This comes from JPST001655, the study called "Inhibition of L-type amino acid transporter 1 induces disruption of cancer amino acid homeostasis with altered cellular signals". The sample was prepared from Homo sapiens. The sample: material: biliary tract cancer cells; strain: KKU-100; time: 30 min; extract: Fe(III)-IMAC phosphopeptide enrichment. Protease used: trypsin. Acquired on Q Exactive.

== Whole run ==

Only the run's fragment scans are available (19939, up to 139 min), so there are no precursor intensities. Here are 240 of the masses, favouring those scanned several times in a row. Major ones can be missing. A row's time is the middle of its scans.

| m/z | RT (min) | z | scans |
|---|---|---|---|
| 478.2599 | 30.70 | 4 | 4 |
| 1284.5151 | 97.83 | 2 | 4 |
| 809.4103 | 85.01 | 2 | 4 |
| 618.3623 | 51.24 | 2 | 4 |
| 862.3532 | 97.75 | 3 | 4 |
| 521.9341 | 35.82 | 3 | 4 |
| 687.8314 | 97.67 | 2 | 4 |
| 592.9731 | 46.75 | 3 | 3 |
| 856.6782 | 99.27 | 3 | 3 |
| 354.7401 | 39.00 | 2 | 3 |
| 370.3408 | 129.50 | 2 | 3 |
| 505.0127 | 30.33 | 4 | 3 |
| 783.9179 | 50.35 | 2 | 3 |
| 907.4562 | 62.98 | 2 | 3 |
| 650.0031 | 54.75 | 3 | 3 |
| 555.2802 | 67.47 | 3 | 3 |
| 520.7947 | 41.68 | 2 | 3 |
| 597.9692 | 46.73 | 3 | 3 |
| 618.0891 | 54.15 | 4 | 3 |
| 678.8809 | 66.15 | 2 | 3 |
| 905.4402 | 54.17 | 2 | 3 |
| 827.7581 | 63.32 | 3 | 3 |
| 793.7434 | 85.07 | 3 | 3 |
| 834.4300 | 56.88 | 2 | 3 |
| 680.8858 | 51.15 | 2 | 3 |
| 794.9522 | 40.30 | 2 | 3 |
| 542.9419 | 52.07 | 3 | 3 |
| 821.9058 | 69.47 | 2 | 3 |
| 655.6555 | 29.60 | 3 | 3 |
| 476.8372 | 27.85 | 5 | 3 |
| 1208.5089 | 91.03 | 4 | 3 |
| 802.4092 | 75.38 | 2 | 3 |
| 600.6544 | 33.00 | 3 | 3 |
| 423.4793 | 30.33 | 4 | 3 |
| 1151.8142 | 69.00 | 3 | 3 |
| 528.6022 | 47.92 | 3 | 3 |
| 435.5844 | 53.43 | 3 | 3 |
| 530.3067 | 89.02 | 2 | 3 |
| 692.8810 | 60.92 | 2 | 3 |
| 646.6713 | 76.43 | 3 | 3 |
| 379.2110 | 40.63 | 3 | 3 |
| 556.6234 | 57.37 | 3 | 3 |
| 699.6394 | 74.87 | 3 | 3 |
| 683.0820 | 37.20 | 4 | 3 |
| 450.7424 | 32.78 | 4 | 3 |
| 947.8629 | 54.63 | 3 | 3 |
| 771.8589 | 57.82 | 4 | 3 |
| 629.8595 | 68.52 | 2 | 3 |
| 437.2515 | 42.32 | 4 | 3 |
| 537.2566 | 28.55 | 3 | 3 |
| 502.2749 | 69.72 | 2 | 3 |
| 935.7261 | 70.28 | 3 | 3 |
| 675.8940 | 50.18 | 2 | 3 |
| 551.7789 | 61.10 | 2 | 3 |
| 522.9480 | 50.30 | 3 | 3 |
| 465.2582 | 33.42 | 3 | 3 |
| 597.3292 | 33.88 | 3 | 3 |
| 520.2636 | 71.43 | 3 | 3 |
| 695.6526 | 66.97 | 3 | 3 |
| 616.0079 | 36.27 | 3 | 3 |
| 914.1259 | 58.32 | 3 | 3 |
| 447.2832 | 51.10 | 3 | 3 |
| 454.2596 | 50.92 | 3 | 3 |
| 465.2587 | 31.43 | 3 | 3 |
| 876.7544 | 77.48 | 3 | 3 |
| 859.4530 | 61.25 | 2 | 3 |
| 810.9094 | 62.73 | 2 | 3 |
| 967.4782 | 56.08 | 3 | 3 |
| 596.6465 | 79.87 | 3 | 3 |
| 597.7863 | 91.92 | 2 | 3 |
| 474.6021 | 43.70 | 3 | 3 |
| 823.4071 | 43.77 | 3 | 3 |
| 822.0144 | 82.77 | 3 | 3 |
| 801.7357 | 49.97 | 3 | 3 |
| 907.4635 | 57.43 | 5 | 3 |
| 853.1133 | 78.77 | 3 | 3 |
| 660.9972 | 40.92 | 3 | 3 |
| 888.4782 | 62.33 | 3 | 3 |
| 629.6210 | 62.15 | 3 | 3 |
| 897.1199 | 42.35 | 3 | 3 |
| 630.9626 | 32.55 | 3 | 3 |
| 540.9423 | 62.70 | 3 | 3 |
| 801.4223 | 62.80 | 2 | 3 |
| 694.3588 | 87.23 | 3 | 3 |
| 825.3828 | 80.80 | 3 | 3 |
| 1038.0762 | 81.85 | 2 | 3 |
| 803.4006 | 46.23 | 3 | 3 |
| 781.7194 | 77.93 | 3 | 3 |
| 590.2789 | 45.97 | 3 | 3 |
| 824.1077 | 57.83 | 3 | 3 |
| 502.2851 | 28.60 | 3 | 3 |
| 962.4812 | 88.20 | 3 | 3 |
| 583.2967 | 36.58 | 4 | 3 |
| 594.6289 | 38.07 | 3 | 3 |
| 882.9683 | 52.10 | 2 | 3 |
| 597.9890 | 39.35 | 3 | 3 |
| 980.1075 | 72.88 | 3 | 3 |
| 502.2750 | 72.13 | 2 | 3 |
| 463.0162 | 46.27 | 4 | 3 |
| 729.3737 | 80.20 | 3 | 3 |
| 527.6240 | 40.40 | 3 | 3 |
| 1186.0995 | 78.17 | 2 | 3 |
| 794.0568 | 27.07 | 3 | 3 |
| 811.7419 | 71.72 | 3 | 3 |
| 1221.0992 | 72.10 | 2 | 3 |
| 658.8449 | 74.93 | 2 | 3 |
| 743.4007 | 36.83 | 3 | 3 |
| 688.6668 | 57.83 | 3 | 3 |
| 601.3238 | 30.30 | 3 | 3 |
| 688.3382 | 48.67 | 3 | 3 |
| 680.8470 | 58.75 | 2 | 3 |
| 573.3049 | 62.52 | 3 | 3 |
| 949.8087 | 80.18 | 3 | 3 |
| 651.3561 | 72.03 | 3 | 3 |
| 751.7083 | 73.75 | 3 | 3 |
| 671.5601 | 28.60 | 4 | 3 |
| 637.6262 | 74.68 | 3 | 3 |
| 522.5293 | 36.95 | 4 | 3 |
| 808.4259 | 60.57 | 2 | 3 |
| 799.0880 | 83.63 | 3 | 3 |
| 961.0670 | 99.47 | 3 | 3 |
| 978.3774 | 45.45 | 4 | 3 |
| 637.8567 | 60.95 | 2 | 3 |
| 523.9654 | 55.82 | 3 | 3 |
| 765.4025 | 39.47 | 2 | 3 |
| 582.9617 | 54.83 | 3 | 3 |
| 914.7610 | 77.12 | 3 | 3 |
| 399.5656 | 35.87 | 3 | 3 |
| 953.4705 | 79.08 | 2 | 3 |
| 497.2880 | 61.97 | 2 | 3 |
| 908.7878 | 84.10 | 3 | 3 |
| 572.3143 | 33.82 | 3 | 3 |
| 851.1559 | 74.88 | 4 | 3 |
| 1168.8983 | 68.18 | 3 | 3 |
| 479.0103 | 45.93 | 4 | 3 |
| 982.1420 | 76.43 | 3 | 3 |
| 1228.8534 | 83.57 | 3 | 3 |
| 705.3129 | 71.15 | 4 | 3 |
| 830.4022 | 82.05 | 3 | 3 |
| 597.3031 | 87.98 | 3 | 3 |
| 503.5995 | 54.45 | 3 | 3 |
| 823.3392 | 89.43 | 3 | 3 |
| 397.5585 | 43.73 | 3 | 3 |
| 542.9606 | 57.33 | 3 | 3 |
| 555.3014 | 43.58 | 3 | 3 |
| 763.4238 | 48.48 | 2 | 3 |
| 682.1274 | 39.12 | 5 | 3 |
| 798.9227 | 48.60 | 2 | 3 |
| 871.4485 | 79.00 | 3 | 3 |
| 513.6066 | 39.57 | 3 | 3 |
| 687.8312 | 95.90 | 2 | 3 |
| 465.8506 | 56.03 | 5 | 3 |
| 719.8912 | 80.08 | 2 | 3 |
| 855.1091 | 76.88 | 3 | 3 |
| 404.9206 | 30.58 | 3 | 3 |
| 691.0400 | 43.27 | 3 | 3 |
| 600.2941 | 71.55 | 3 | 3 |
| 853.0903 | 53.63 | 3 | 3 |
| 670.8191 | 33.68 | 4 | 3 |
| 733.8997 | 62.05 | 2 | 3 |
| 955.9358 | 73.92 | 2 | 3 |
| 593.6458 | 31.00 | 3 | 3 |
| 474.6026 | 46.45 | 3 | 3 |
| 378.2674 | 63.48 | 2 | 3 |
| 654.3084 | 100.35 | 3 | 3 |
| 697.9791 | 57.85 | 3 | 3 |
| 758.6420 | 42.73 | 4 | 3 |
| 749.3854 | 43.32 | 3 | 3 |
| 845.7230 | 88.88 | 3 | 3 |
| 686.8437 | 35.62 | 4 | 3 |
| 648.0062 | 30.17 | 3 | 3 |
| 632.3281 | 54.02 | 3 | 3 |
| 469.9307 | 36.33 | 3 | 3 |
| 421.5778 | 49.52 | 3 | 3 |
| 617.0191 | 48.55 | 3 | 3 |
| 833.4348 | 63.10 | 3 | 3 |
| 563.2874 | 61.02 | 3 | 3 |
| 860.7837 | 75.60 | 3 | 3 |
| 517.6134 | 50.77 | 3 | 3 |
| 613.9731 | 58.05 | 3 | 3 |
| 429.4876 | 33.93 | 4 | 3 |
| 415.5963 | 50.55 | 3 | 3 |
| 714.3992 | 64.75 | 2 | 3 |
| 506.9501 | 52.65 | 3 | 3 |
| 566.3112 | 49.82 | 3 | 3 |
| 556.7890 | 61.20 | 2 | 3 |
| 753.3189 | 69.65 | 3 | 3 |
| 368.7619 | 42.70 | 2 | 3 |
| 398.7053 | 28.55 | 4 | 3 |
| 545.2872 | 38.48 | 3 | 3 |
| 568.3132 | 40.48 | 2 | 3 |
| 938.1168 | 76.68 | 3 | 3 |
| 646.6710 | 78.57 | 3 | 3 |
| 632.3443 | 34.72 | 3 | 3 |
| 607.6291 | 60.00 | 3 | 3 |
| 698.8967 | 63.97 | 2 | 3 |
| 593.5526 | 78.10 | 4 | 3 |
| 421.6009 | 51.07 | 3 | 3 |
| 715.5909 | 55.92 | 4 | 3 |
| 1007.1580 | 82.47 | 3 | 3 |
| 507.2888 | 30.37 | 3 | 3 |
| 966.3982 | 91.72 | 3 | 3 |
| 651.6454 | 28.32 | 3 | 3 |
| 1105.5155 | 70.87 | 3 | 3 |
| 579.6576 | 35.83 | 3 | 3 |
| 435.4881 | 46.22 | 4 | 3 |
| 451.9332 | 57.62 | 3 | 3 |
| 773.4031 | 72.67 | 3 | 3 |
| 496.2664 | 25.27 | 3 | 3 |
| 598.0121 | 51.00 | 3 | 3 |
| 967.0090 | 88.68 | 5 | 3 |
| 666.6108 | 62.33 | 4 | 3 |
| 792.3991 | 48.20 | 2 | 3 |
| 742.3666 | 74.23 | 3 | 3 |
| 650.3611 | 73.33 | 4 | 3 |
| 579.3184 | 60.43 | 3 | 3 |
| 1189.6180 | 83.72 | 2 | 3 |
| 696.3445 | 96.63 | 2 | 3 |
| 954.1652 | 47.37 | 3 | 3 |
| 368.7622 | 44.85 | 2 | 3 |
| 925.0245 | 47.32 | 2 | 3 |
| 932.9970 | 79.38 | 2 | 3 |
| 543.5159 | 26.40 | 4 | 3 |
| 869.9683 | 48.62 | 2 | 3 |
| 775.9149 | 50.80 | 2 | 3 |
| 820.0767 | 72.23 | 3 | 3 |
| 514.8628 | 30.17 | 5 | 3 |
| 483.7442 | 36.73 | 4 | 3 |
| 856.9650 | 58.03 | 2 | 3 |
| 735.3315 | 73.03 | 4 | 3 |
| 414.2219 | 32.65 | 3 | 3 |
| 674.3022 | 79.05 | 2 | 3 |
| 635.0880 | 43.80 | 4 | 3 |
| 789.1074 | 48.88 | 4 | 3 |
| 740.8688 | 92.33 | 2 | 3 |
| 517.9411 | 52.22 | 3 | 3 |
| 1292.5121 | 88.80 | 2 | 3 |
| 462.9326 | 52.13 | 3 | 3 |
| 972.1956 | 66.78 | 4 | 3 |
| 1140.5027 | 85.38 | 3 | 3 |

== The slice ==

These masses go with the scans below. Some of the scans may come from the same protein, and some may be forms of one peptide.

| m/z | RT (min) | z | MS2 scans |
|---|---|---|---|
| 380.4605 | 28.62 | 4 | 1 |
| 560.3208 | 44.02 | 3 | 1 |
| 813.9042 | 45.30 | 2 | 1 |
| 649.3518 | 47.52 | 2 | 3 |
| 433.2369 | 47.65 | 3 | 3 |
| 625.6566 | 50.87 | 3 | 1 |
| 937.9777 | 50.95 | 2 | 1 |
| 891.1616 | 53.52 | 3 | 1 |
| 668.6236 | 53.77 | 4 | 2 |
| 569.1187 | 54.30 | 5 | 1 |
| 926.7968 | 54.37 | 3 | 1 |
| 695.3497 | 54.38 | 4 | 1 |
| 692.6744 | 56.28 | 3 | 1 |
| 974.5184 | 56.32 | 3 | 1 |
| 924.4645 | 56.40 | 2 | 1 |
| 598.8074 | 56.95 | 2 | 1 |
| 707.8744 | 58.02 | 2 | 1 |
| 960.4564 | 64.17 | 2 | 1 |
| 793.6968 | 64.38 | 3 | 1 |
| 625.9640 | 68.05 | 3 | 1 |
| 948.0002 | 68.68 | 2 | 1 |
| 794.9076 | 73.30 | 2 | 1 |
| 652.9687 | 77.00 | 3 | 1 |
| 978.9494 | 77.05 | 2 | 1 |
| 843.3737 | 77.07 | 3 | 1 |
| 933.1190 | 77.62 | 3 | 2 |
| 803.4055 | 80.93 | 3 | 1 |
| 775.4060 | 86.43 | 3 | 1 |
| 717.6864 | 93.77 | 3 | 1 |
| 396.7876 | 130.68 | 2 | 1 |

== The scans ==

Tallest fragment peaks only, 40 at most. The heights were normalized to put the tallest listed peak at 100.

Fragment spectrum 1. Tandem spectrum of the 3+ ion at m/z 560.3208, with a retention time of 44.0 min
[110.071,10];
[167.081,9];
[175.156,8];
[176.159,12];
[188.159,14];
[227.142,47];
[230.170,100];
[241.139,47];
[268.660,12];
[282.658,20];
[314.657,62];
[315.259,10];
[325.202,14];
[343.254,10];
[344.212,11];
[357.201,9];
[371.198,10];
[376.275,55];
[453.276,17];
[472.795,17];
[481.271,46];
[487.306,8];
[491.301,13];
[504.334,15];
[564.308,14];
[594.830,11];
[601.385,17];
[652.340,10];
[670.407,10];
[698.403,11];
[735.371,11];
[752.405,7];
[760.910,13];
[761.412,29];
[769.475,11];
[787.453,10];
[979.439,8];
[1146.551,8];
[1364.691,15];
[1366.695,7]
Assigned peaks: 376.28 [y1] | 491.30 [y2] | 735.37 [y4] | 979.44 [y6] | 343.25 [b1] | 472.80 [b4²⁺] | 594.83 [b6²⁺] | 652.34 [b7²⁺] | 315.26 [a1] | 230.17 [cleaved tag]
Suggested sequence: [+229.1629]-IK[+229.1629]EDEDDK[+229.1629]
How sure: 99%

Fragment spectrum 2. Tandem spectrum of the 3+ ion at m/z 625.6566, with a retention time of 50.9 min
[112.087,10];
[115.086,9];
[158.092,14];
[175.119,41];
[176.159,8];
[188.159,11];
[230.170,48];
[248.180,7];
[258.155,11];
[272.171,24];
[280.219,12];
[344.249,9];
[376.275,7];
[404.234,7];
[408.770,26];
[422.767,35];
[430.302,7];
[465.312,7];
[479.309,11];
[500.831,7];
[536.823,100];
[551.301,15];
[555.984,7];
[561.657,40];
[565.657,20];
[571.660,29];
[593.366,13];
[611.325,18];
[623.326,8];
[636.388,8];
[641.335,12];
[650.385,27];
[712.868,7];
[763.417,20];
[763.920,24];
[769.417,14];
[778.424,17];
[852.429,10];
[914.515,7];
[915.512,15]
Assigned peaks: 175.12 [y1] | 422.77 [b3²⁺] | 479.31 [b4²⁺] | 536.82 [b5²⁺] | 593.37 [b6²⁺] | 650.39 [b7²⁺] | 158.09 [y1-NH3] | 258.16 [y2-CH4SO] | 112.09 [Imm-R-NH3] | 230.17 [cleaved tag]
Suggested sequence: [+229.1629]-K[+229.1629]QELDLNS[+79.9663]SM[+15.9949]R
How sure: 55%
Other contenders: [+229.1629]-K[+229.1629]QELDLNSS[+79.9663]M[+15.9949]R 35%

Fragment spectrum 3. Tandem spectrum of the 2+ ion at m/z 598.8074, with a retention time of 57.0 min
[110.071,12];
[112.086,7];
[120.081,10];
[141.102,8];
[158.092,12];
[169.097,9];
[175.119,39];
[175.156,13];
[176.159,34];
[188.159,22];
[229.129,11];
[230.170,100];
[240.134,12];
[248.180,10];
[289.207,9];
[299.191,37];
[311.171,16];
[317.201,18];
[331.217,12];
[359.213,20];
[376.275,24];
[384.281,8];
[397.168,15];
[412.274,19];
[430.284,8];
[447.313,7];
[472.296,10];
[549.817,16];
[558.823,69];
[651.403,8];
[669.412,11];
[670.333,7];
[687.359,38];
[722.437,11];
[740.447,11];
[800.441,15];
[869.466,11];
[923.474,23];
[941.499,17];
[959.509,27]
Assigned peaks: 175.12 [y1] | 687.36 [y7] | 800.44 [y8] | 397.17 [b1] | 158.09 [y1-NH3] | 229.13 [y2-NH3] | 670.33 [y7-NH3] | 412.27 [b2-H3PO4] | 651.40 [b5-H3PO4] | 722.44 [b6-H3PO4] | 549.82 [p-H3PO4²⁺] | 240.13 [internal PAA] | 311.17 [internal PAAA] | 112.09 [Imm-R-NH3] | 230.17 [cleaved tag]
Suggested sequence: [+229.1629]-S[+79.9663]LPAAAMAR
How sure: 99%

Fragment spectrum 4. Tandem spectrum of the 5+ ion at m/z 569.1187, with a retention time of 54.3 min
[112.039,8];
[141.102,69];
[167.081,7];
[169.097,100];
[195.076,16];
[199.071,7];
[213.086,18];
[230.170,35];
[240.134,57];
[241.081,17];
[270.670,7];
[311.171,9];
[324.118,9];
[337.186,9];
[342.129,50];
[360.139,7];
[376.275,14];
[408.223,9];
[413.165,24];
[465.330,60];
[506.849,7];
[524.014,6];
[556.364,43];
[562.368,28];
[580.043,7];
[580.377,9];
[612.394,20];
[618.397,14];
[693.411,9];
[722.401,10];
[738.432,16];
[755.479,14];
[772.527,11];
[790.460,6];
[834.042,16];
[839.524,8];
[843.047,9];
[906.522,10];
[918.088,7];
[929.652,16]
Assigned peaks: 376.28 [y1] | 929.65 [y4] | 465.33 [y4²⁺] | 360.14 [b3] | 506.85 [y5-H3PO4²⁺] | 790.46 [y7-NH3²⁺] | 834.04 [y9-H3PO4²⁺] | 918.09 [y11-H3PO4²⁺] | 241.08 [b2-H2O] | 342.13 [b3-H2O] | 413.17 [b4-H2O] | 240.13 [internal APA] | 311.17 [internal APAA] | 337.19 [internal PAAP] | 408.22 [internal PAAPA] | 230.17 [cleaved tag]
Suggested sequence: [+42.0106]-SETAPAAPAAPAPAEK[+229.1629]T[+79.9663]PVK[+229.1629]K[+229.1629]
How sure: 90%

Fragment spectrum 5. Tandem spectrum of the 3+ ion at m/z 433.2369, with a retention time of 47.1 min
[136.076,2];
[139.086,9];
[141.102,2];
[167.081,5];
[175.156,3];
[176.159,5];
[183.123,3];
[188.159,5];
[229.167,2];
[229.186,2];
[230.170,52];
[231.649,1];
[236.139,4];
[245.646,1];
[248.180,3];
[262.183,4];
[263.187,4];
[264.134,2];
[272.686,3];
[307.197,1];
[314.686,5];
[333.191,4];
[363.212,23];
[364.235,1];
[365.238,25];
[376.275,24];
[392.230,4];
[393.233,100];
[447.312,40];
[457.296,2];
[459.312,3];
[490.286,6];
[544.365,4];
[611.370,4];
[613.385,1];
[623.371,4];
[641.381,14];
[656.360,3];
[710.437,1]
Assigned peaks: 376.28 [y1] | 447.31 [y2] | 544.37 [y3] | 272.69 [y3²⁺] | 393.23 [b1] | 490.29 [b2] | 613.39 [y4-H3PO4] | 307.20 [y4-H3PO4²⁺] | 710.44 [y5-H3PO4] | 656.36 [b4-H3PO4] | 365.24 [a1] | 136.08 [Imm-Y] | 230.17 [cleaved tag]
Suggested sequence: [+229.1629]-YPPS[+79.9663]PAK[+229.1629]
How sure: 99%

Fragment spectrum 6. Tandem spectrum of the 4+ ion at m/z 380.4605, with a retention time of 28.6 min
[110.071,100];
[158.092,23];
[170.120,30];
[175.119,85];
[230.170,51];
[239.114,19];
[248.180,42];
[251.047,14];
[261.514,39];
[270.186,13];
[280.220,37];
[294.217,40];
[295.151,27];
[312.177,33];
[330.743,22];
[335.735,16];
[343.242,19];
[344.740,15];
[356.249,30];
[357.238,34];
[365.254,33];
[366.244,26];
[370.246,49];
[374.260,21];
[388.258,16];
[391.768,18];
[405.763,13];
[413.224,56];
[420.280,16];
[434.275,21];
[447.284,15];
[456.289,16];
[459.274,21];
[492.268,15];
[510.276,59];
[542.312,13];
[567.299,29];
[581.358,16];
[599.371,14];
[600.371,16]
Assigned peaks: 175.12 [y1] | 312.18 [y2] | 413.22 [y3] | 510.28 [y4] | 567.30 [y5] | 294.22 [b1²⁺] | 344.74 [b2²⁺] | 158.09 [y1-NH3] | 295.15 [y2-NH3] | 492.27 [y4-H2O] | 335.74 [b2-H2O²⁺] | 456.29 [b5-H3PO4²⁺] | 239.11 [internal TH] | 110.07 [Imm-H] | 230.17 [cleaved tag]
Suggested sequence: [+229.1629]-K[+229.1629]TS[+79.9663]PGPTHR
How sure: 80%
Other contenders: [+229.1629]-K[+229.1629]T[+79.9663]SPGPTHR 15%

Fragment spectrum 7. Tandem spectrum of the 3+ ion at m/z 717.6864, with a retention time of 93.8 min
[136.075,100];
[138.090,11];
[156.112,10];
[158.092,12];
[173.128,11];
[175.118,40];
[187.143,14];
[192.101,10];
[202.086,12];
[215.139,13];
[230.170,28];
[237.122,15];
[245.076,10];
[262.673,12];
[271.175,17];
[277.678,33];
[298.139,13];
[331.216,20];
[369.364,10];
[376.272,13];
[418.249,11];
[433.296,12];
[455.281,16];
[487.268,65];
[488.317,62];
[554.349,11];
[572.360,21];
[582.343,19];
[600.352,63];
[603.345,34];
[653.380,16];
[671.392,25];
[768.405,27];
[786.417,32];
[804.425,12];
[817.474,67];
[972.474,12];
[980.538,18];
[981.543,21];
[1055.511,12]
Assigned peaks: 175.12 [y1] | 488.32 [y4] | 603.35 [y5] | 817.47 [y7] | 980.54 [y8] | 331.22 [b1] | 418.25 [b2] | 158.09 [y1-NH3] | 271.18 [y2-NH3] | 487.27 [b3-H3PO4] | 600.35 [b4-H3PO4] | 671.39 [b5-H3PO4] | 786.42 [b6-H3PO4] | 972.47 [b8-H3PO4] | 187.14 [internal TL-CO] | 215.14 [internal TL] | 245.08 [internal DE] | 136.08 [Imm-Y] | 230.17 [cleaved tag] | 981.54 [y8+i]
Suggested sequence: [+229.1629]-TSS[+79.9663]IADEGTYTLDSILR
How sure: 95%

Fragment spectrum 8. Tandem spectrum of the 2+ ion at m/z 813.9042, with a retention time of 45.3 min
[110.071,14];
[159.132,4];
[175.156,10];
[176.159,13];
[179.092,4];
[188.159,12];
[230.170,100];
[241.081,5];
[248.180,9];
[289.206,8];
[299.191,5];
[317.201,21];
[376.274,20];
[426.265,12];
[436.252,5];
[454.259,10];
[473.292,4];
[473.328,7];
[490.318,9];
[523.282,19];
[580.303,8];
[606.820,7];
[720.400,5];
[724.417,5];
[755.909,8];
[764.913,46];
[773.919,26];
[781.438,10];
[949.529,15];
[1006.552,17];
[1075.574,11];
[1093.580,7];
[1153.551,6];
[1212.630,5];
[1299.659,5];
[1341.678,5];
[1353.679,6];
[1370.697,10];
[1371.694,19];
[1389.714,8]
Assigned peaks: 376.27 [y1] | 490.32 [y2] | 724.42 [y4] | 781.44 [y5] | 949.53 [y7] | 1006.55 [y8] | 317.20 [b1] | 454.26 [b2] | 473.29 [y2-NH3] | 1075.57 [y9-H3PO4] | 1212.63 [y10-H3PO4] | 606.82 [y10-H3PO4²⁺] | 436.25 [b2-H2O] | 523.28 [b3-H3PO4] | 580.30 [b4-H3PO4] | 1153.55 [b10-H3PO4] | 289.21 [a1] | 426.27 [a2] | 764.91 [p-H3PO4²⁺] | 110.07 [Imm-H] | 230.17 [cleaved tag]
Suggested sequence: [+229.1629]-SHS[+79.9663]GPAGSFNK[+229.1629]
How sure: 99%

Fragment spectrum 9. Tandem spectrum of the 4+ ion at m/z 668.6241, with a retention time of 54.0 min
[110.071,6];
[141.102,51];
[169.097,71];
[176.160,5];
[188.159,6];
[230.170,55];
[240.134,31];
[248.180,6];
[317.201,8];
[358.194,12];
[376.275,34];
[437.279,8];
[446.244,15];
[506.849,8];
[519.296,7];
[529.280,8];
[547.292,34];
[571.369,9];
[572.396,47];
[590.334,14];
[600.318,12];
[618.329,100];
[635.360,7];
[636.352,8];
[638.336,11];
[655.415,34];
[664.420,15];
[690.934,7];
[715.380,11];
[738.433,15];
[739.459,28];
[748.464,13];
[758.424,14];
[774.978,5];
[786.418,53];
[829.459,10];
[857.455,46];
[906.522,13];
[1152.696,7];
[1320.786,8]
Assigned peaks: 376.28 [y1] | 572.40 [y3] | 317.20 [b1] | 446.24 [b2] | 547.29 [b3] | 618.33 [b4] | 715.38 [b5] | 786.42 [b6] | 857.46 [b7] | 506.85 [y5-H3PO4²⁺] | 571.37 [y6-H3PO4²⁺] | 655.42 [y8-H3PO4²⁺] | 690.93 [y9-H3PO4²⁺] | 739.46 [y10-H3PO4²⁺] | 774.98 [y11-H3PO4²⁺] | 529.28 [b3-H2O] | 600.32 [b4-H2O] | 519.30 [a3] | 590.33 [a4] | 758.42 [a6] | 829.46 [a7] | 141.10 [internal AP-CO] | 169.10 [internal AP] | 240.13 [internal APA] | 230.17 [cleaved tag]
Suggested sequence: [+229.1629]-SETAPAAPAAPAPAEK[+229.1629]T[+79.9663]PVK[+229.1629]
How sure: 99%

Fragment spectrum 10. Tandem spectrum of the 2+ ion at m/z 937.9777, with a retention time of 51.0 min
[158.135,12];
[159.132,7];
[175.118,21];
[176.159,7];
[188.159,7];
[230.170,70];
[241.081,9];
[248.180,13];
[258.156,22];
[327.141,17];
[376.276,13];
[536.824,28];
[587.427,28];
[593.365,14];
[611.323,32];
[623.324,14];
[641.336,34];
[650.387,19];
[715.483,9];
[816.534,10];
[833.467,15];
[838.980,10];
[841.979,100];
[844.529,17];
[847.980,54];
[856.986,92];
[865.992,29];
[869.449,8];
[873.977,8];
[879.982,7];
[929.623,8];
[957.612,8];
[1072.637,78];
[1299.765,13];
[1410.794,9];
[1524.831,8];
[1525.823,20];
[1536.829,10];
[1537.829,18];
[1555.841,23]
Assigned peaks: 175.12 [y1] | 587.43 [b1] | 715.48 [b2] | 844.53 [b3] | 957.61 [b4] | 1072.64 [b5] | 536.82 [b5²⁺] | 593.37 [b6²⁺] | 1299.77 [b7] | 650.39 [b7²⁺] | 258.16 [y2-CH4SO] | 816.53 [a3] | 929.62 [a4] | 230.17 [cleaved tag]
Suggested sequence: [+229.1629]-K[+229.1629]QELDLNSS[+79.9663]M[+15.9949]R
How sure: 60%
Other contenders: [+229.1629]-K[+229.1629]QELDLNS[+79.9663]SM[+15.9949]R 35%

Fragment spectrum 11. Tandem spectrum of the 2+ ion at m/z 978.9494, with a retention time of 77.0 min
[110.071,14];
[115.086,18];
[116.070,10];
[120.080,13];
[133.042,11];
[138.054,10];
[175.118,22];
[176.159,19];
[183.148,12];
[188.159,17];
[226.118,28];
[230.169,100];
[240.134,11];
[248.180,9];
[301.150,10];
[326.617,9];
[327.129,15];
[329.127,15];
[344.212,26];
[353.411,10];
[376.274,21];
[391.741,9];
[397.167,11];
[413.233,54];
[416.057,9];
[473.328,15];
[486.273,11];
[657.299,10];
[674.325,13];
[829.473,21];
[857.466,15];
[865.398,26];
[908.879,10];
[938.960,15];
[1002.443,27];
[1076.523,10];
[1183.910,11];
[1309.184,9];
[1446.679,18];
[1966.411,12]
Assigned peaks: 175.12 [y1] | 674.33 [y5] | 1002.44 [y8] | 1446.68 [y12] | 344.21 [b1] | 657.30 [y5-NH3] | 413.23 [b2-H3PO4] | 857.47 [b6-H3PO4] | 329.13 [internal PC[+57.0215]A] | 120.08 [Imm-F] | 133.04 [Imm-C(cam)] | 230.17 [cleaved tag]
Suggested sequence: [+229.1629]-NS[+79.9663]PSLFPC[+57.0215]APLC[+57.0215]ER
How sure: 90%

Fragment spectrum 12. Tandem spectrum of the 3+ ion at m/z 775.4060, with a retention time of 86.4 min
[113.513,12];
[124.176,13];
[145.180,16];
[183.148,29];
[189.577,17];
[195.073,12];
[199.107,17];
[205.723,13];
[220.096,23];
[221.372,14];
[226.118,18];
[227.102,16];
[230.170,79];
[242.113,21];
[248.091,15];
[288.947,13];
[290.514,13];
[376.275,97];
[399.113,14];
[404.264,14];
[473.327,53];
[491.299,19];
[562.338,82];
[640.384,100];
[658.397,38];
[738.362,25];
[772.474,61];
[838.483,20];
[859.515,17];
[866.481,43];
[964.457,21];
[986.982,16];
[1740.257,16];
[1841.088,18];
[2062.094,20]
Assigned peaks: 376.28 [y1] | 491.30 [y2] | 562.34 [y3] | 772.47 [y5] | 859.52 [y6] | 738.36 [b4] | 964.46 [b6] | 658.40 [y4-NH3] | 640.38 [b4-H3PO4] | 866.48 [b6-H3PO4] | 199.11 [internal PE-CO] | 227.10 [internal PE] | 230.17 [cleaved tag]
Suggested sequence: [+229.1629]-LLS[+79.9663]DPELSATESPLADK[+229.1629]
How sure: 90%

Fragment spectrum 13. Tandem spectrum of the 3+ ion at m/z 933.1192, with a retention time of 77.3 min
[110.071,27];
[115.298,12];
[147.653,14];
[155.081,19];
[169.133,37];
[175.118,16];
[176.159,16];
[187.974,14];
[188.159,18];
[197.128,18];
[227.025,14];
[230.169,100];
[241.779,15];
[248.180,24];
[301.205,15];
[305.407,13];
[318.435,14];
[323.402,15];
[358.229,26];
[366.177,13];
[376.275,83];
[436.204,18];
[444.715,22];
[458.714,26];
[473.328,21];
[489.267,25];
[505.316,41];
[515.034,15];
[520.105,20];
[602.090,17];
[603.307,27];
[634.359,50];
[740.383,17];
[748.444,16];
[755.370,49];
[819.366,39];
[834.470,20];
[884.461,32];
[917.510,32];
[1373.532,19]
Assigned peaks: 376.28 [y1] | 505.32 [y2] | 634.36 [y3] | 834.47 [y5] | 358.23 [b1] | 489.27 [b2] | 603.31 [b3] | 917.51 [y6-CH4SO] | 819.37 [b5-H3PO4] | 366.18 [internal PPGN] | 230.17 [cleaved tag]
Suggested sequence: [+229.1629]-QMNM[+15.9949]S[+79.9663]PPPGNAGPVIM[+15.9949]SIEEK[+229.1629]
How sure: 90%

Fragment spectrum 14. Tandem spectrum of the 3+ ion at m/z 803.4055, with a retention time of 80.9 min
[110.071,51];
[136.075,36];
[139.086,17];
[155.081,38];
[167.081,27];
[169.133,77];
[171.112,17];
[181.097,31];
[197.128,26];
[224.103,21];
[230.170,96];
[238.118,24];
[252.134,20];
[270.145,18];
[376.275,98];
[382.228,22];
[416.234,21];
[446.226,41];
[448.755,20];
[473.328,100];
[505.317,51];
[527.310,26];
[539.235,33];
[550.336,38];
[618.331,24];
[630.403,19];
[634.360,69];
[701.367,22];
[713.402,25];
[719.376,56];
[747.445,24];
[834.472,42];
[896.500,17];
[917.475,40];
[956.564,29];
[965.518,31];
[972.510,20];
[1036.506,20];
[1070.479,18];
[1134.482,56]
Relative to scan 13, the neutral mass is about 389.14 Da lighter. Recurring here: scan 13's y1, y2, y3 and y5.
Assigned peaks: 376.28 [y1] | 505.32 [y2] | 634.36 [y3] | 747.45 [y4] | 834.47 [y5] | 965.52 [y6] | 1134.48 [b9] | 446.23 [b2-H3PO4] | 1036.51 [b9-H3PO4] | 1070.48 [b9-CH4SO] | 252.13 [internal PPG] | 230.17 [cleaved tag]
Suggested sequence: [+229.1629]-M[+15.9949]S[+79.9663]PPPGNAGPVIMSIEEK[+229.1629]
How sure: 90%

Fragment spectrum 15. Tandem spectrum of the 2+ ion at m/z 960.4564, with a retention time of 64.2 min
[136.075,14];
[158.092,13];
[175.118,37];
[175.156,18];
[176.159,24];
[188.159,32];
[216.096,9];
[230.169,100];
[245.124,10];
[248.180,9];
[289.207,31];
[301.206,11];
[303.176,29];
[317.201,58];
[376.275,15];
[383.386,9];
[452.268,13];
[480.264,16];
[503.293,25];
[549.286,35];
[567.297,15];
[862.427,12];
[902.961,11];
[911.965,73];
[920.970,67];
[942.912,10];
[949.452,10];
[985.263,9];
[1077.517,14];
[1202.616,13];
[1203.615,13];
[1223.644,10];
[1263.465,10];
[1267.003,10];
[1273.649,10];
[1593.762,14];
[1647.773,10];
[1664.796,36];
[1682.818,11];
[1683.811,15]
Assigned peaks: 175.12 [y1] | 503.29 [y4] | 1202.62 [y11] | 1273.65 [y12] | 317.20 [b1] | 480.26 [b2] | 158.09 [y1-NH3] | 245.12 [y2-NH3] | 549.29 [b3-H3PO4] | 862.43 [b7-H3PO4] | 949.45 [b8-H3PO4] | 1077.52 [b9-H3PO4] | 289.21 [a1] | 452.27 [a2] | 136.08 [Imm-Y] | 230.17 [cleaved tag] | 1203.62 [y11+i]
Suggested sequence: [+229.1629]-SYS[+79.9663]AGNASQLEQLSR
How sure: 99%

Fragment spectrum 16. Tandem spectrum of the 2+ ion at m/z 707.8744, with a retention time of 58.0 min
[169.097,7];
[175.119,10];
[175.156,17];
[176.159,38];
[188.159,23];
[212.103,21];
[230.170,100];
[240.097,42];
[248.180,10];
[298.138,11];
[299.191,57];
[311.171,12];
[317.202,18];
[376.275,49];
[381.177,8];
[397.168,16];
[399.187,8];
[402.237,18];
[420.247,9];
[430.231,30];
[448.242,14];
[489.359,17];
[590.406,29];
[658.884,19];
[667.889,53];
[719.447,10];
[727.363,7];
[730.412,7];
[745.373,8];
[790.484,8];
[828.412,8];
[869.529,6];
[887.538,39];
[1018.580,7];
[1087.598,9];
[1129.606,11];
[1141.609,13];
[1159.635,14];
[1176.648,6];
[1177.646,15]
Assigned peaks: 376.28 [y1] | 489.36 [y2] | 590.41 [y3] | 719.45 [y4] | 790.48 [y5] | 887.54 [y6] | 1018.58 [y7] | 397.17 [b1] | 869.53 [y6-H2O] | 430.23 [b2-H3PO4] | 727.36 [b5-H3PO4] | 828.41 [b6-H3PO4] | 658.88 [p-H3PO4²⁺] | 298.14 [internal PAE] | 399.19 [internal PAET] | 230.17 [cleaved tag]
Suggested sequence: [+229.1629]-S[+79.9663]MPAETIK[+229.1629]
How sure: 99%

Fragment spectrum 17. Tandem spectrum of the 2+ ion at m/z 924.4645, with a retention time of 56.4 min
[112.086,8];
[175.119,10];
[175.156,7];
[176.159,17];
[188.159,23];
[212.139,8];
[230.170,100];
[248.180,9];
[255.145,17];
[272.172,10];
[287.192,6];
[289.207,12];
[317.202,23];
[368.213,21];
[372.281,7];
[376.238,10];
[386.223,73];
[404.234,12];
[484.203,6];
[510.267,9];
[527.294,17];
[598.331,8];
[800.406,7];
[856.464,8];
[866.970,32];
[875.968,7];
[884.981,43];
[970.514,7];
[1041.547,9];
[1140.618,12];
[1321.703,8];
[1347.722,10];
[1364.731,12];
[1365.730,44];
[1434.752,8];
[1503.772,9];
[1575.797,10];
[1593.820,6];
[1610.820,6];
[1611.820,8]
Assigned peaks: 175.12 [y1] | 272.17 [y2] | 527.29 [y5] | 598.33 [y6] | 1364.73 [y15] | 317.20 [b1] | 484.20 [b2] | 255.15 [y2-NH3] | 510.27 [y5-NH3] | 386.22 [b2-H3PO4] | 289.21 [a1] | 112.09 [Imm-R-NH3] | 230.17 [cleaved tag]
Suggested sequence: [+229.1629]-SS[+79.9663]PGAVAGLSNAPGTPR
How sure: 85%
Other contenders: [+229.1629]-SSPGAVAGLS[+79.9663]NAPGTPR 5%

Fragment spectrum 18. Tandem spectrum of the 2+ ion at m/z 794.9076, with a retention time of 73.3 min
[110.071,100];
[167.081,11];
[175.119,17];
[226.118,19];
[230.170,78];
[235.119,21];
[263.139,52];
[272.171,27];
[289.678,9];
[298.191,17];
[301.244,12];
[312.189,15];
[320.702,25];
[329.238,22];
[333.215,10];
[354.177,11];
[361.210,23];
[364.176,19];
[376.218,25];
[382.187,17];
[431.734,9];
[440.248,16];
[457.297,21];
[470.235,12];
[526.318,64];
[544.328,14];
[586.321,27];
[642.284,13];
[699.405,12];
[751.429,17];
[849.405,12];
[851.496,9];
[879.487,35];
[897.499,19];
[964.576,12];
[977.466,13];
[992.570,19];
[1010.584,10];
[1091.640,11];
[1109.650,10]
Assigned peaks: 263.14 [y2] | 329.24 [b1] | 457.30 [b2] | 849.41 [b5] | 977.47 [b6] | 382.19 [y3-H2O] | 526.32 [b3-H3PO4] | 751.43 [b5-H3PO4] | 879.49 [b6-H3PO4] | 992.57 [b7-H3PO4] | 1091.64 [b8-H3PO4] | 301.24 [a1] | 226.12 [internal PQ] | 235.12 [internal HP] | 354.18 [internal PQQ] | 110.07 [Imm-H] | 230.17 [cleaved tag]
Suggested sequence: [+229.1629]-VQS[+79.9663]PQQIVHPF
How sure: 99%

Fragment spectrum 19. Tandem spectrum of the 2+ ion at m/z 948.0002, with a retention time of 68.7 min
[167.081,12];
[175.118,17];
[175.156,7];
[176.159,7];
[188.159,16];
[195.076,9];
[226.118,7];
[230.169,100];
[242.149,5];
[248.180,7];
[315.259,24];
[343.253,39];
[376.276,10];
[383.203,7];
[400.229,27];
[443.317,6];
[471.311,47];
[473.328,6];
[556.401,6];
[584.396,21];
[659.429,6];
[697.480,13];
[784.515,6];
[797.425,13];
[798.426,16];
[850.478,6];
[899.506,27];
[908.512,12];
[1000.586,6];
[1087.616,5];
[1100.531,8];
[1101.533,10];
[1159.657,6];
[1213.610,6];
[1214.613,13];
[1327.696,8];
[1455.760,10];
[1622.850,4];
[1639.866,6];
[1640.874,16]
Assigned peaks: 175.12 [y1] | 400.23 [y3] | 343.25 [b1] | 471.31 [b2] | 584.40 [b3] | 697.48 [b4] | 784.52 [b5] | 1000.59 [b7] | 1087.62 [b8] | 383.20 [y3-NH3] | 797.43 [y8-H3PO4] | 1100.53 [y11-H3PO4] | 1213.61 [y12-H3PO4] | 315.26 [a1] | 443.32 [a2] | 556.40 [a3] | 226.12 [internal PQ] | 242.15 [internal QI] | 230.17 [cleaved tag] | 1101.53 [y11-H3PO4+i]
Suggested sequence: [+229.1629]-IQIISTDSAVAS[+79.9663]PQR
How sure: 95%

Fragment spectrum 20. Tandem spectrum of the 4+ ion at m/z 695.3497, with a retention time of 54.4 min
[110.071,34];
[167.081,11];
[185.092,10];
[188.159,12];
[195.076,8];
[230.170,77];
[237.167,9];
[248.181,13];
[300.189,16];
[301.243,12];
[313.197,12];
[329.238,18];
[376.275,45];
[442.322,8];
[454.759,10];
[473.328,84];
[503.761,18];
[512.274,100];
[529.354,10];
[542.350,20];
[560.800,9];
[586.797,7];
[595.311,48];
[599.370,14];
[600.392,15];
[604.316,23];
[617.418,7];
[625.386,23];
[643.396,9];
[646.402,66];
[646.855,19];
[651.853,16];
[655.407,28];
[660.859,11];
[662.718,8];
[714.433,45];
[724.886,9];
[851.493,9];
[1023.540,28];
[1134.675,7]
Assigned peaks: 376.28 [y1] | 473.33 [y2] | 237.17 [y2²⁺] | 329.24 [b1] | 442.32 [b2] | 529.35 [b3] | 600.39 [b4] | 714.43 [b5] | 851.49 [b6] | 454.76 [b7²⁺] | 1023.54 [b8] | 512.27 [b8²⁺] | 560.80 [b9²⁺] | 604.32 [b10²⁺] | 660.86 [b11²⁺] | 724.89 [b12²⁺] | 542.35 [y3-H3PO4] | 643.40 [y4-H3PO4] | 503.76 [b8-NH3²⁺] | 595.31 [b10-H2O²⁺] | 651.85 [b11-H2O²⁺] | 301.24 [a1] | 167.08 [internal PS-H2O] | 185.09 [internal PS] | 110.07 [Imm-H] | 230.17 [cleaved tag]
Suggested sequence: [+229.1629]-VLSANHGDPSIQTSGSEQTS[+79.9663]PK[+229.1629]
How sure: 95%

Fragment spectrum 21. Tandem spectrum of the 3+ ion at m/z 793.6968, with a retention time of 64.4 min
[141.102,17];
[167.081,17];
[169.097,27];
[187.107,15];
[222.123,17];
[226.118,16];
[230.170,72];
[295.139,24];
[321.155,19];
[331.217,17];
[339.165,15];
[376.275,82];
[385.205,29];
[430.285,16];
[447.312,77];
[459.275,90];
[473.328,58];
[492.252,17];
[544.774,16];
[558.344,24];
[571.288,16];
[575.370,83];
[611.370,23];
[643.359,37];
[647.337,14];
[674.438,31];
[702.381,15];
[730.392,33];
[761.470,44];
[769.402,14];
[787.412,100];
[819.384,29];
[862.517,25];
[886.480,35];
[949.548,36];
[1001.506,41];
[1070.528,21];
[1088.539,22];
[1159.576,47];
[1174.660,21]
Assigned peaks: 376.28 [y1] | 473.33 [y2] | 430.29 [b2] | 647.34 [b4] | 819.38 [b6] | 702.38 [y4-H3PO4] | 230.17 [cleaved tag]
Suggested sequence: [+229.1629]-SIGC[+57.0215]GDC[+57.0215]SVDVTVC[+57.0215]S[+79.9663]PK[+229.1629]
How sure: 90%

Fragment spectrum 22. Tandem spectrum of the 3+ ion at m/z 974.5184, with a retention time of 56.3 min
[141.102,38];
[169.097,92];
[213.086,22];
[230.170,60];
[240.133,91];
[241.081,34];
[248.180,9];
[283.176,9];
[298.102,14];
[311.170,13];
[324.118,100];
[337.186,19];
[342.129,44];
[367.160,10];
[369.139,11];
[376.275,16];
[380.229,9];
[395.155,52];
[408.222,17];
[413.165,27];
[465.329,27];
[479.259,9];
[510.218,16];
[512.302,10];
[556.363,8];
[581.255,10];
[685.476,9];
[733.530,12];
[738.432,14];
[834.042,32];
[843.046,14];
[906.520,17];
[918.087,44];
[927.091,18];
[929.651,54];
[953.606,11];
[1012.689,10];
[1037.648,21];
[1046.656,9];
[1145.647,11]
Against scan 4, this peptide measures about 79.98 Da heavier. Recurring here: that scan's y1, y4 and y4²⁺.
Assigned peaks: 376.28 [y1] | 733.53 [y2] | 929.65 [y4] | 465.33 [y4²⁺] | 1012.69 [y5-H3PO4] | 685.48 [y6-H3PO4²⁺] | 834.04 [y9-H3PO4²⁺] | 918.09 [y11-H3PO4²⁺] | 953.61 [y12-H3PO4²⁺] | 1037.65 [y14-H3PO4²⁺] | 241.08 [b2-H3PO4] | 342.13 [b3-H3PO4] | 413.17 [b4-H3PO4] | 510.22 [b5-H3PO4] | 581.26 [b6-H3PO4] | 240.13 [internal APA] | 311.17 [internal APAA] | 337.19 [internal PAAP] | 408.22 [internal PAAPA] | 479.26 [internal PAAPAA] | 230.17 [cleaved tag]
Suggested sequence: [+42.0106]-S[+79.9663]ETAPAAPAAPAPAEK[+229.1629]T[+79.9663]PVK[+229.1629]K[+229.1629]
How sure: 55%
Other contenders: [+42.0106]-SET[+79.9663]APAAPAAPAPAEK[+229.1629]T[+79.9663]PVK[+229.1629]K[+229.1629] 40%

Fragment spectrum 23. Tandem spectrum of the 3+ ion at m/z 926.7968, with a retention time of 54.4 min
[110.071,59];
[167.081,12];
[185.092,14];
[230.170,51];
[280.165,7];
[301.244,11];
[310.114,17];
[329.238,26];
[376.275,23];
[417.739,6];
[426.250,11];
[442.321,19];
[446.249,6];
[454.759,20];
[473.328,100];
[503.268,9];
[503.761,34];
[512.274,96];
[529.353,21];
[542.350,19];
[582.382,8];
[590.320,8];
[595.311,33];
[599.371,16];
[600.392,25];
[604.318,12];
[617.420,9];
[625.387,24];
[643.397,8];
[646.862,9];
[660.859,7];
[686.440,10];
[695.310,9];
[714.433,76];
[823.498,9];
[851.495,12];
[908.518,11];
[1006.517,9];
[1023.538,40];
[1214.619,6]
Same neutral mass as scan 20, at another charge and at about the same time. The peaks in common include that scan's b6, b7²⁺, b8, b8²⁺, b10²⁺, b11²⁺, y1 and y2.
Assigned peaks: 376.28 [y1] | 473.33 [y2] | 329.24 [b1] | 442.32 [b2] | 529.35 [b3] | 600.39 [b4] | 714.43 [b5] | 851.50 [b6] | 426.25 [b6²⁺] | 908.52 [b7] | 454.76 [b7²⁺] | 1023.54 [b8] | 512.27 [b8²⁺] | 604.32 [b10²⁺] | 660.86 [b11²⁺] | 542.35 [y3-H3PO4] | 643.40 [y4-H3PO4] | 582.38 [b4-H2O] | 417.74 [b6-NH3²⁺] | 446.25 [b7-NH3²⁺] | 1006.52 [b8-NH3] | 503.27 [b8-H2O²⁺] | 503.76 [b8-NH3²⁺] | 595.31 [b10-H2O²⁺] | 301.24 [a1] | 686.44 [a5] | 823.50 [a6] | 167.08 [internal PS-H2O] | 185.09 [internal PS] | 310.11 [internal HGD] | 110.07 [Imm-H] | 230.17 [cleaved tag]
Suggested sequence: [+229.1629]-VLSANHGDPSIQTSGSEQTS[+79.9663]PK[+229.1629]
How sure: 95%

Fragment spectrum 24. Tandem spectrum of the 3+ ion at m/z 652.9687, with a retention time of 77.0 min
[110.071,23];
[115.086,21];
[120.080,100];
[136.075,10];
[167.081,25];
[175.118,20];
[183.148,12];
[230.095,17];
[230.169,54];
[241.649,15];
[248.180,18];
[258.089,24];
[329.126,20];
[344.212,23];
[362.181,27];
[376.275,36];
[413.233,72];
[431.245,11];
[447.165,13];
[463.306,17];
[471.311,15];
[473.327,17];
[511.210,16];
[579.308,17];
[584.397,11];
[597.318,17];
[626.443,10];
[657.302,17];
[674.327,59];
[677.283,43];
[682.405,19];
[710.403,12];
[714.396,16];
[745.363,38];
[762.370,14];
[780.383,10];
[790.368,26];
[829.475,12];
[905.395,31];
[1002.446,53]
The same neutral mass as scan 11, in a different charge state and at about the same time. Recurring here: that scan's b1, y1, y5 and y8.
Assigned peaks: 175.12 [y1] | 674.33 [y5] | 745.36 [y6] | 905.40 [y7] | 1002.45 [y8] | 344.21 [b1] | 511.21 [b2] | 447.17 [y3-NH3] | 657.30 [y5-NH3] | 413.23 [b2-H3PO4] | 597.32 [b4-H3PO4] | 677.28 [b4-H2O] | 710.40 [b5-H3PO4] | 790.37 [b5-H2O] | 230.10 [internal PC[+57.0215]-CO] | 258.09 [internal PC[+57.0215]] | 329.13 [internal PC[+57.0215]A] | 120.08 [Imm-F] | 230.17 [cleaved tag]
Suggested sequence: [+229.1629]-NS[+79.9663]PSLFPC[+57.0215]APLC[+57.0215]ER
How sure: 98%

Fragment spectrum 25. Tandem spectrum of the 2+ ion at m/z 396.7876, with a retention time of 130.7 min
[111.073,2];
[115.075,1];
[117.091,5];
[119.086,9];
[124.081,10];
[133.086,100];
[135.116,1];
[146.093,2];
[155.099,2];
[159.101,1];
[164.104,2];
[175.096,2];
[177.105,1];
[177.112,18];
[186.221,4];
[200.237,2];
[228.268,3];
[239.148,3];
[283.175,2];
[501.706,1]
Assigned peaks: none made
Suggested sequence: no reliable match

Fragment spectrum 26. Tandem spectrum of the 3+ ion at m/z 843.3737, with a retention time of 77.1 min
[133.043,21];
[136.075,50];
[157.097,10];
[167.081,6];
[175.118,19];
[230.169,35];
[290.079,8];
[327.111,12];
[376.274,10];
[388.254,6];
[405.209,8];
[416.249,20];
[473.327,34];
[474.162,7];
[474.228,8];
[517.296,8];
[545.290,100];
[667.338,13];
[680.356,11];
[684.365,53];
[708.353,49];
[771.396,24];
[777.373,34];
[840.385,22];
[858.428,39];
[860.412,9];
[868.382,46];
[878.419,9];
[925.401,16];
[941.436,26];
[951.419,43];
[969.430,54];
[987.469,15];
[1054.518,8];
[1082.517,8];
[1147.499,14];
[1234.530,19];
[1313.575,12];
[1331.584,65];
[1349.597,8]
Assigned peaks: none made
Suggested sequence: none found

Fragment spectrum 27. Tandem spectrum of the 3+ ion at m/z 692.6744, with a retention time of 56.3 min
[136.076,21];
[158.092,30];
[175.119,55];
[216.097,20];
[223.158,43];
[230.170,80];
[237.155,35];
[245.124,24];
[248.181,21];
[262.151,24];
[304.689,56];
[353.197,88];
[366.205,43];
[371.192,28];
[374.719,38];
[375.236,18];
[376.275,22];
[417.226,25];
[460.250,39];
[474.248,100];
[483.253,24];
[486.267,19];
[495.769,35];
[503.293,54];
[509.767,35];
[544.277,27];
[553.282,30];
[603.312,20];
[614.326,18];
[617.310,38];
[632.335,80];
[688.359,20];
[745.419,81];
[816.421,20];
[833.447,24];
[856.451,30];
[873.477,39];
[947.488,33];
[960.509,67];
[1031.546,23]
Assigned peaks: 175.12 [y1] | 262.15 [y2] | 375.24 [y3] | 503.29 [y4] | 632.34 [y5] | 745.42 [y6] | 873.48 [y7] | 960.51 [y8] | 1031.55 [y9] | 237.16 [b2²⁺] | 158.09 [y1-NH3] | 245.12 [y2-NH3] | 486.27 [y4-NH3] | 614.33 [y5-H2O] | 856.45 [y7-NH3] | 353.20 [b4-H3PO4²⁺] | 833.45 [b6-H3PO4] | 417.23 [b6-H3PO4²⁺] | 947.49 [b7-H3PO4] | 474.25 [b7-H3PO4²⁺] | 509.77 [b8-H3PO4²⁺] | 553.28 [b9-H3PO4²⁺] | 617.31 [b10-H3PO4²⁺] | 216.10 [internal SQ] | 371.19 [internal QLE] | 136.08 [Imm-Y] | 230.17 [cleaved tag]
Suggested sequence: [+229.1629]-RSYS[+79.9663]AGNASQLEQLSR
How sure: 95%

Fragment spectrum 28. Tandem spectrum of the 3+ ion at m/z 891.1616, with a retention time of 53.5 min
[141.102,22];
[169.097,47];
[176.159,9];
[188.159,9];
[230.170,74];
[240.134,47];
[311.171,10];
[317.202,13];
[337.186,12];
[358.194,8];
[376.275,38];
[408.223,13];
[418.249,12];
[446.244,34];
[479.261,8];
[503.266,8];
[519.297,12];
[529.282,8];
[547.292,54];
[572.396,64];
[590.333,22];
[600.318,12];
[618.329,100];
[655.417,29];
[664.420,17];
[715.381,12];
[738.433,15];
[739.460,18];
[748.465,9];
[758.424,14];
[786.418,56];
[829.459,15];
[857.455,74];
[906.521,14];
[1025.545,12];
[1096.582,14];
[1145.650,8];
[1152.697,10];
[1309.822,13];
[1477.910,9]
The same neutral mass as scan 9, in a different charge state. Shared peaks include scan 9's b2, b3, b4, b5, b6, b7, y1 and y3.
Assigned peaks: 376.28 [y1] | 572.40 [y3] | 317.20 [b1] | 446.24 [b2] | 547.29 [b3] | 618.33 [b4] | 715.38 [b5] | 786.42 [b6] | 857.46 [b7] | 1025.55 [b9] | 1096.58 [b10] | 1309.82 [y8-H3PO4] | 655.42 [y8-H3PO4²⁺] | 1477.91 [y10-H3PO4] | 739.46 [y10-H3PO4²⁺] | 529.28 [b3-H2O] | 600.32 [b4-H2O] | 418.25 [a2] | 519.30 [a3] | 590.33 [a4] | 758.42 [a6] | 829.46 [a7] | 141.10 [internal AP-CO] | 169.10 [internal AP] | 240.13 [internal APA] | 311.17 [internal APAA] | 337.19 [internal PAAP] | 408.22 [internal PAAPA] | 479.26 [internal PAAPAA] | 230.17 [cleaved tag]
Suggested sequence: [+229.1629]-SETAPAAPAAPAPAEK[+229.1629]T[+79.9663]PVK[+229.1629]
How sure: 99%

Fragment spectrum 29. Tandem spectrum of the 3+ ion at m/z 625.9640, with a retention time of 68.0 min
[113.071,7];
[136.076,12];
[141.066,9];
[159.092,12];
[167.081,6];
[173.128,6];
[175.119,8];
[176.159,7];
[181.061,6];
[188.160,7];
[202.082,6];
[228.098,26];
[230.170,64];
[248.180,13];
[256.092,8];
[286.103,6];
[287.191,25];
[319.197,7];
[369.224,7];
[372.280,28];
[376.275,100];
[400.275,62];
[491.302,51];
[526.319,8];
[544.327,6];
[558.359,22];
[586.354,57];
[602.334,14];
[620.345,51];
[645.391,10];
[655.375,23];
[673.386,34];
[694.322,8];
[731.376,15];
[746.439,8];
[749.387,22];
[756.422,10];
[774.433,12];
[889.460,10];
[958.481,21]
Assigned peaks: 376.28 [y1] | 491.30 [y2] | 620.35 [y3] | 749.39 [y4] | 287.19 [b1] | 400.28 [b2] | 586.35 [b3] | 673.39 [b4] | 774.43 [b5] | 889.46 [b6] | 602.33 [y3-H2O] | 731.38 [y4-H2O] | 655.38 [b4-H2O] | 756.42 [b5-H2O] | 958.48 [b7-H3PO4] | 372.28 [a2] | 558.36 [a3] | 645.39 [a4] | 746.44 [a5] | 159.09 [Imm-W] | 230.17 [cleaved tag]
Suggested sequence: [+229.1629]-GLWSTDS[+79.9663]AEEDK[+229.1629]
How sure: 99%

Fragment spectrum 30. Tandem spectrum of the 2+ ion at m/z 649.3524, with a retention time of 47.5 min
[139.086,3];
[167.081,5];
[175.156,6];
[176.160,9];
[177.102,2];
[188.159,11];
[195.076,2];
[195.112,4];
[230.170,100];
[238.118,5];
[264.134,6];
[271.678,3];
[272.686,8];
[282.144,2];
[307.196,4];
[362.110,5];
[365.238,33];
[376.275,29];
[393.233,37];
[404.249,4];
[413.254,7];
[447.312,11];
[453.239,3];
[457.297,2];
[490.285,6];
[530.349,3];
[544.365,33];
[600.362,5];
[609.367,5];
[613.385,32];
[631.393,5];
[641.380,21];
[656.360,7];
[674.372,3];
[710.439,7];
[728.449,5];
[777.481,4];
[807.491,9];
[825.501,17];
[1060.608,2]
The same neutral mass as scan 5, in a different charge state and at about the same time. The peaks in common include that scan's b1, b2, y1, y2 and y3.
Assigned peaks: 376.28 [y1] | 447.31 [y2] | 544.37 [y3] | 453.24 [y6²⁺] | 393.23 [b1] | 490.29 [b2] | 613.39 [y4-H3PO4] | 307.20 [y4-H3PO4²⁺] | 710.44 [y5-H3PO4] | 807.49 [y6-H3PO4] | 404.25 [y6-H3PO4²⁺] | 656.36 [b4-H3PO4] | 365.24 [a1] | 600.36 [p-H3PO4²⁺] | 195.11 [internal PP] | 362.11 [internal PPS[+79.9663]] | 230.17 [cleaved tag]
Suggested sequence: [+229.1629]-YPPS[+79.9663]PAK[+229.1629]
How sure: 99%

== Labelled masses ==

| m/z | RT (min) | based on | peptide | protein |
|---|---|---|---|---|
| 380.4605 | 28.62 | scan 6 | [+229.1629]-K[+229.1629]TS[+79.9663]PGPTHR (site uncertain) | KANK1 |
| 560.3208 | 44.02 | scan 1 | [+229.1629]-IK[+229.1629]EDEDDK[+229.1629] | HSP90B1 (or a close relative) |
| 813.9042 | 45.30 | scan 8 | [+229.1629]-SHS[+79.9663]GPAGSFNK[+229.1629] | ERRFI1 |
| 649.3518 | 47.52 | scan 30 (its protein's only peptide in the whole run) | [+229.1629]-YPPS[+79.9663]PAK[+229.1629] | ALDH3A1 (rests on one peptide) |
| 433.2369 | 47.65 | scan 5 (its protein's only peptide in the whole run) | [+229.1629]-YPPS[+79.9663]PAK[+229.1629] | ALDH3A1 (rests on one peptide) |
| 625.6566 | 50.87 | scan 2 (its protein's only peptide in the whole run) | [+229.1629]-K[+229.1629]QELDLNS[+79.9663]SM[+15.9949]R (site uncertain) | PALS1 (rests on one peptide) |
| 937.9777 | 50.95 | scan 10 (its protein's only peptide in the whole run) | [+229.1629]-K[+229.1629]QELDLNSS[+79.9663]M[+15.9949]R (site uncertain) | PALS1 (rests on one peptide) |
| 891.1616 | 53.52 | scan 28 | [+229.1629]-SETAPAAPAAPAPAEK[+229.1629]T[+79.9663]PVK[+229.1629] | H1-4 |
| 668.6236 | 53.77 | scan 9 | [+229.1629]-SETAPAAPAAPAPAEK[+229.1629]T[+79.9663]PVK[+229.1629] | H1-4 |
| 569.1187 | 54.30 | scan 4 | [+42.0106]-SETAPAAPAAPAPAEK[+229.1629]T[+79.9663]PVK[+229.1629]K[+229.1629] | H1-4 |
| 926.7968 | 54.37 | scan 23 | [+229.1629]-VLSANHGDPSIQTSGSEQTS[+79.9663]PK[+229.1629] | BICC1 |
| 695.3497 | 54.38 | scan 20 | [+229.1629]-VLSANHGDPSIQTSGSEQTS[+79.9663]PK[+229.1629] | BICC1 |
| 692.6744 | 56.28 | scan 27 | [+229.1629]-RSYS[+79.9663]AGNASQLEQLSR | KANK1 |
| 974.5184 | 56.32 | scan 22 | [+42.0106]-S[+79.9663]ETAPAAPAAPAPAEK[+229.1629]T[+79.9663]PVK[+229.1629]K[+229.1629] (site uncertain) | H1-4 |
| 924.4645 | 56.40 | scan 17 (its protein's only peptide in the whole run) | [+229.1629]-SS[+79.9663]PGAVAGLSNAPGTPR (site uncertain) | SSBP4 (rests on one peptide) |
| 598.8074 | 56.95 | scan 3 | [+229.1629]-S[+79.9663]LPAAAMAR | SF1 (or a close relative) |
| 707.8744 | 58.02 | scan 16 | [+229.1629]-S[+79.9663]MPAETIK[+229.1629] | BICC1 |
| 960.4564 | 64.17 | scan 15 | [+229.1629]-SYS[+79.9663]AGNASQLEQLSR | KANK1 |
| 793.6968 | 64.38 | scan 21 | [+229.1629]-SIGC[+57.0215]GDC[+57.0215]SVDVTVC[+57.0215]S[+79.9663]PK[+229.1629] | KANK1 |
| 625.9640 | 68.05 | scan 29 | [+229.1629]-GLWSTDS[+79.9663]AEEDK[+229.1629] | MPHOSPH8 |
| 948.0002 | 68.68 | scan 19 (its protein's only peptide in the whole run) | [+229.1629]-IQIISTDSAVAS[+79.9663]PQR | NR2C2 (rests on one peptide) |
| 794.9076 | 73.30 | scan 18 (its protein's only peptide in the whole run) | [+229.1629]-VQS[+79.9663]PQQIVHPF | QSER1 (rests on one peptide) |
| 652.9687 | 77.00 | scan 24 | [+229.1629]-NS[+79.9663]PSLFPC[+57.0215]APLC[+57.0215]ER | ERRFI1 |
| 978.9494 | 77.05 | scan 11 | [+229.1629]-NS[+79.9663]PSLFPC[+57.0215]APLC[+57.0215]ER | ERRFI1 |
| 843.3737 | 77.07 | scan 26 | no label | - |
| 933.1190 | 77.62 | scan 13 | [+229.1629]-QMNM[+15.9949]S[+79.9663]PPPGNAGPVIM[+15.9949]SIEEK[+229.1629] | PABPN1 (or a close relative) |
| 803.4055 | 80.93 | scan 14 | [+229.1629]-M[+15.9949]S[+79.9663]PPPGNAGPVIMSIEEK[+229.1629] | PABPN1 (or a close relative) |
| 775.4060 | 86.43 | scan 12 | [+229.1629]-LLS[+79.9663]DPELSATESPLADK[+229.1629] | BICC1 |
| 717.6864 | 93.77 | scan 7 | [+229.1629]-TSS[+79.9663]IADEGTYTLDSILR | MYO5A |
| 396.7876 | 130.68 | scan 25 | no label | - |

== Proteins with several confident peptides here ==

- Scans 4, 9, 22 and 28: 2 peptides of Histone H1.4 (H1-4, P10412). These scans cover residues 2-22 of its 219 residues.
- Scans 6, 15, 21 and 27: 4 peptides of KN motif and ankyrin repeat domain-containing protein 1 (KANK1, Q14678). These scans cover residues 322-337, 627-643 and 1340-1348 of its 1352 residues.
- Scans 8, 11 and 24: 2 peptides of ERBB receptor feedback inhibitor 1 (ERRFI1, Q9UJM3). These scans cover residues 135-148 and 249-259 of its 462 residues.
- Scans 12, 16, 20 and 23: 3 peptides of Protein bicaudal C homolog 1 (BICC1, Q9H694). These scans cover residues 593-614, 677-693 and 766-773 of its 974 residues.
- Scans 13 and 14: 2 peptides of Polyadenylate-binding protein 2 (PABPN1, Q86U42). These scans cover residues 146-166 of its 306 residues. Each could also come from a close relative.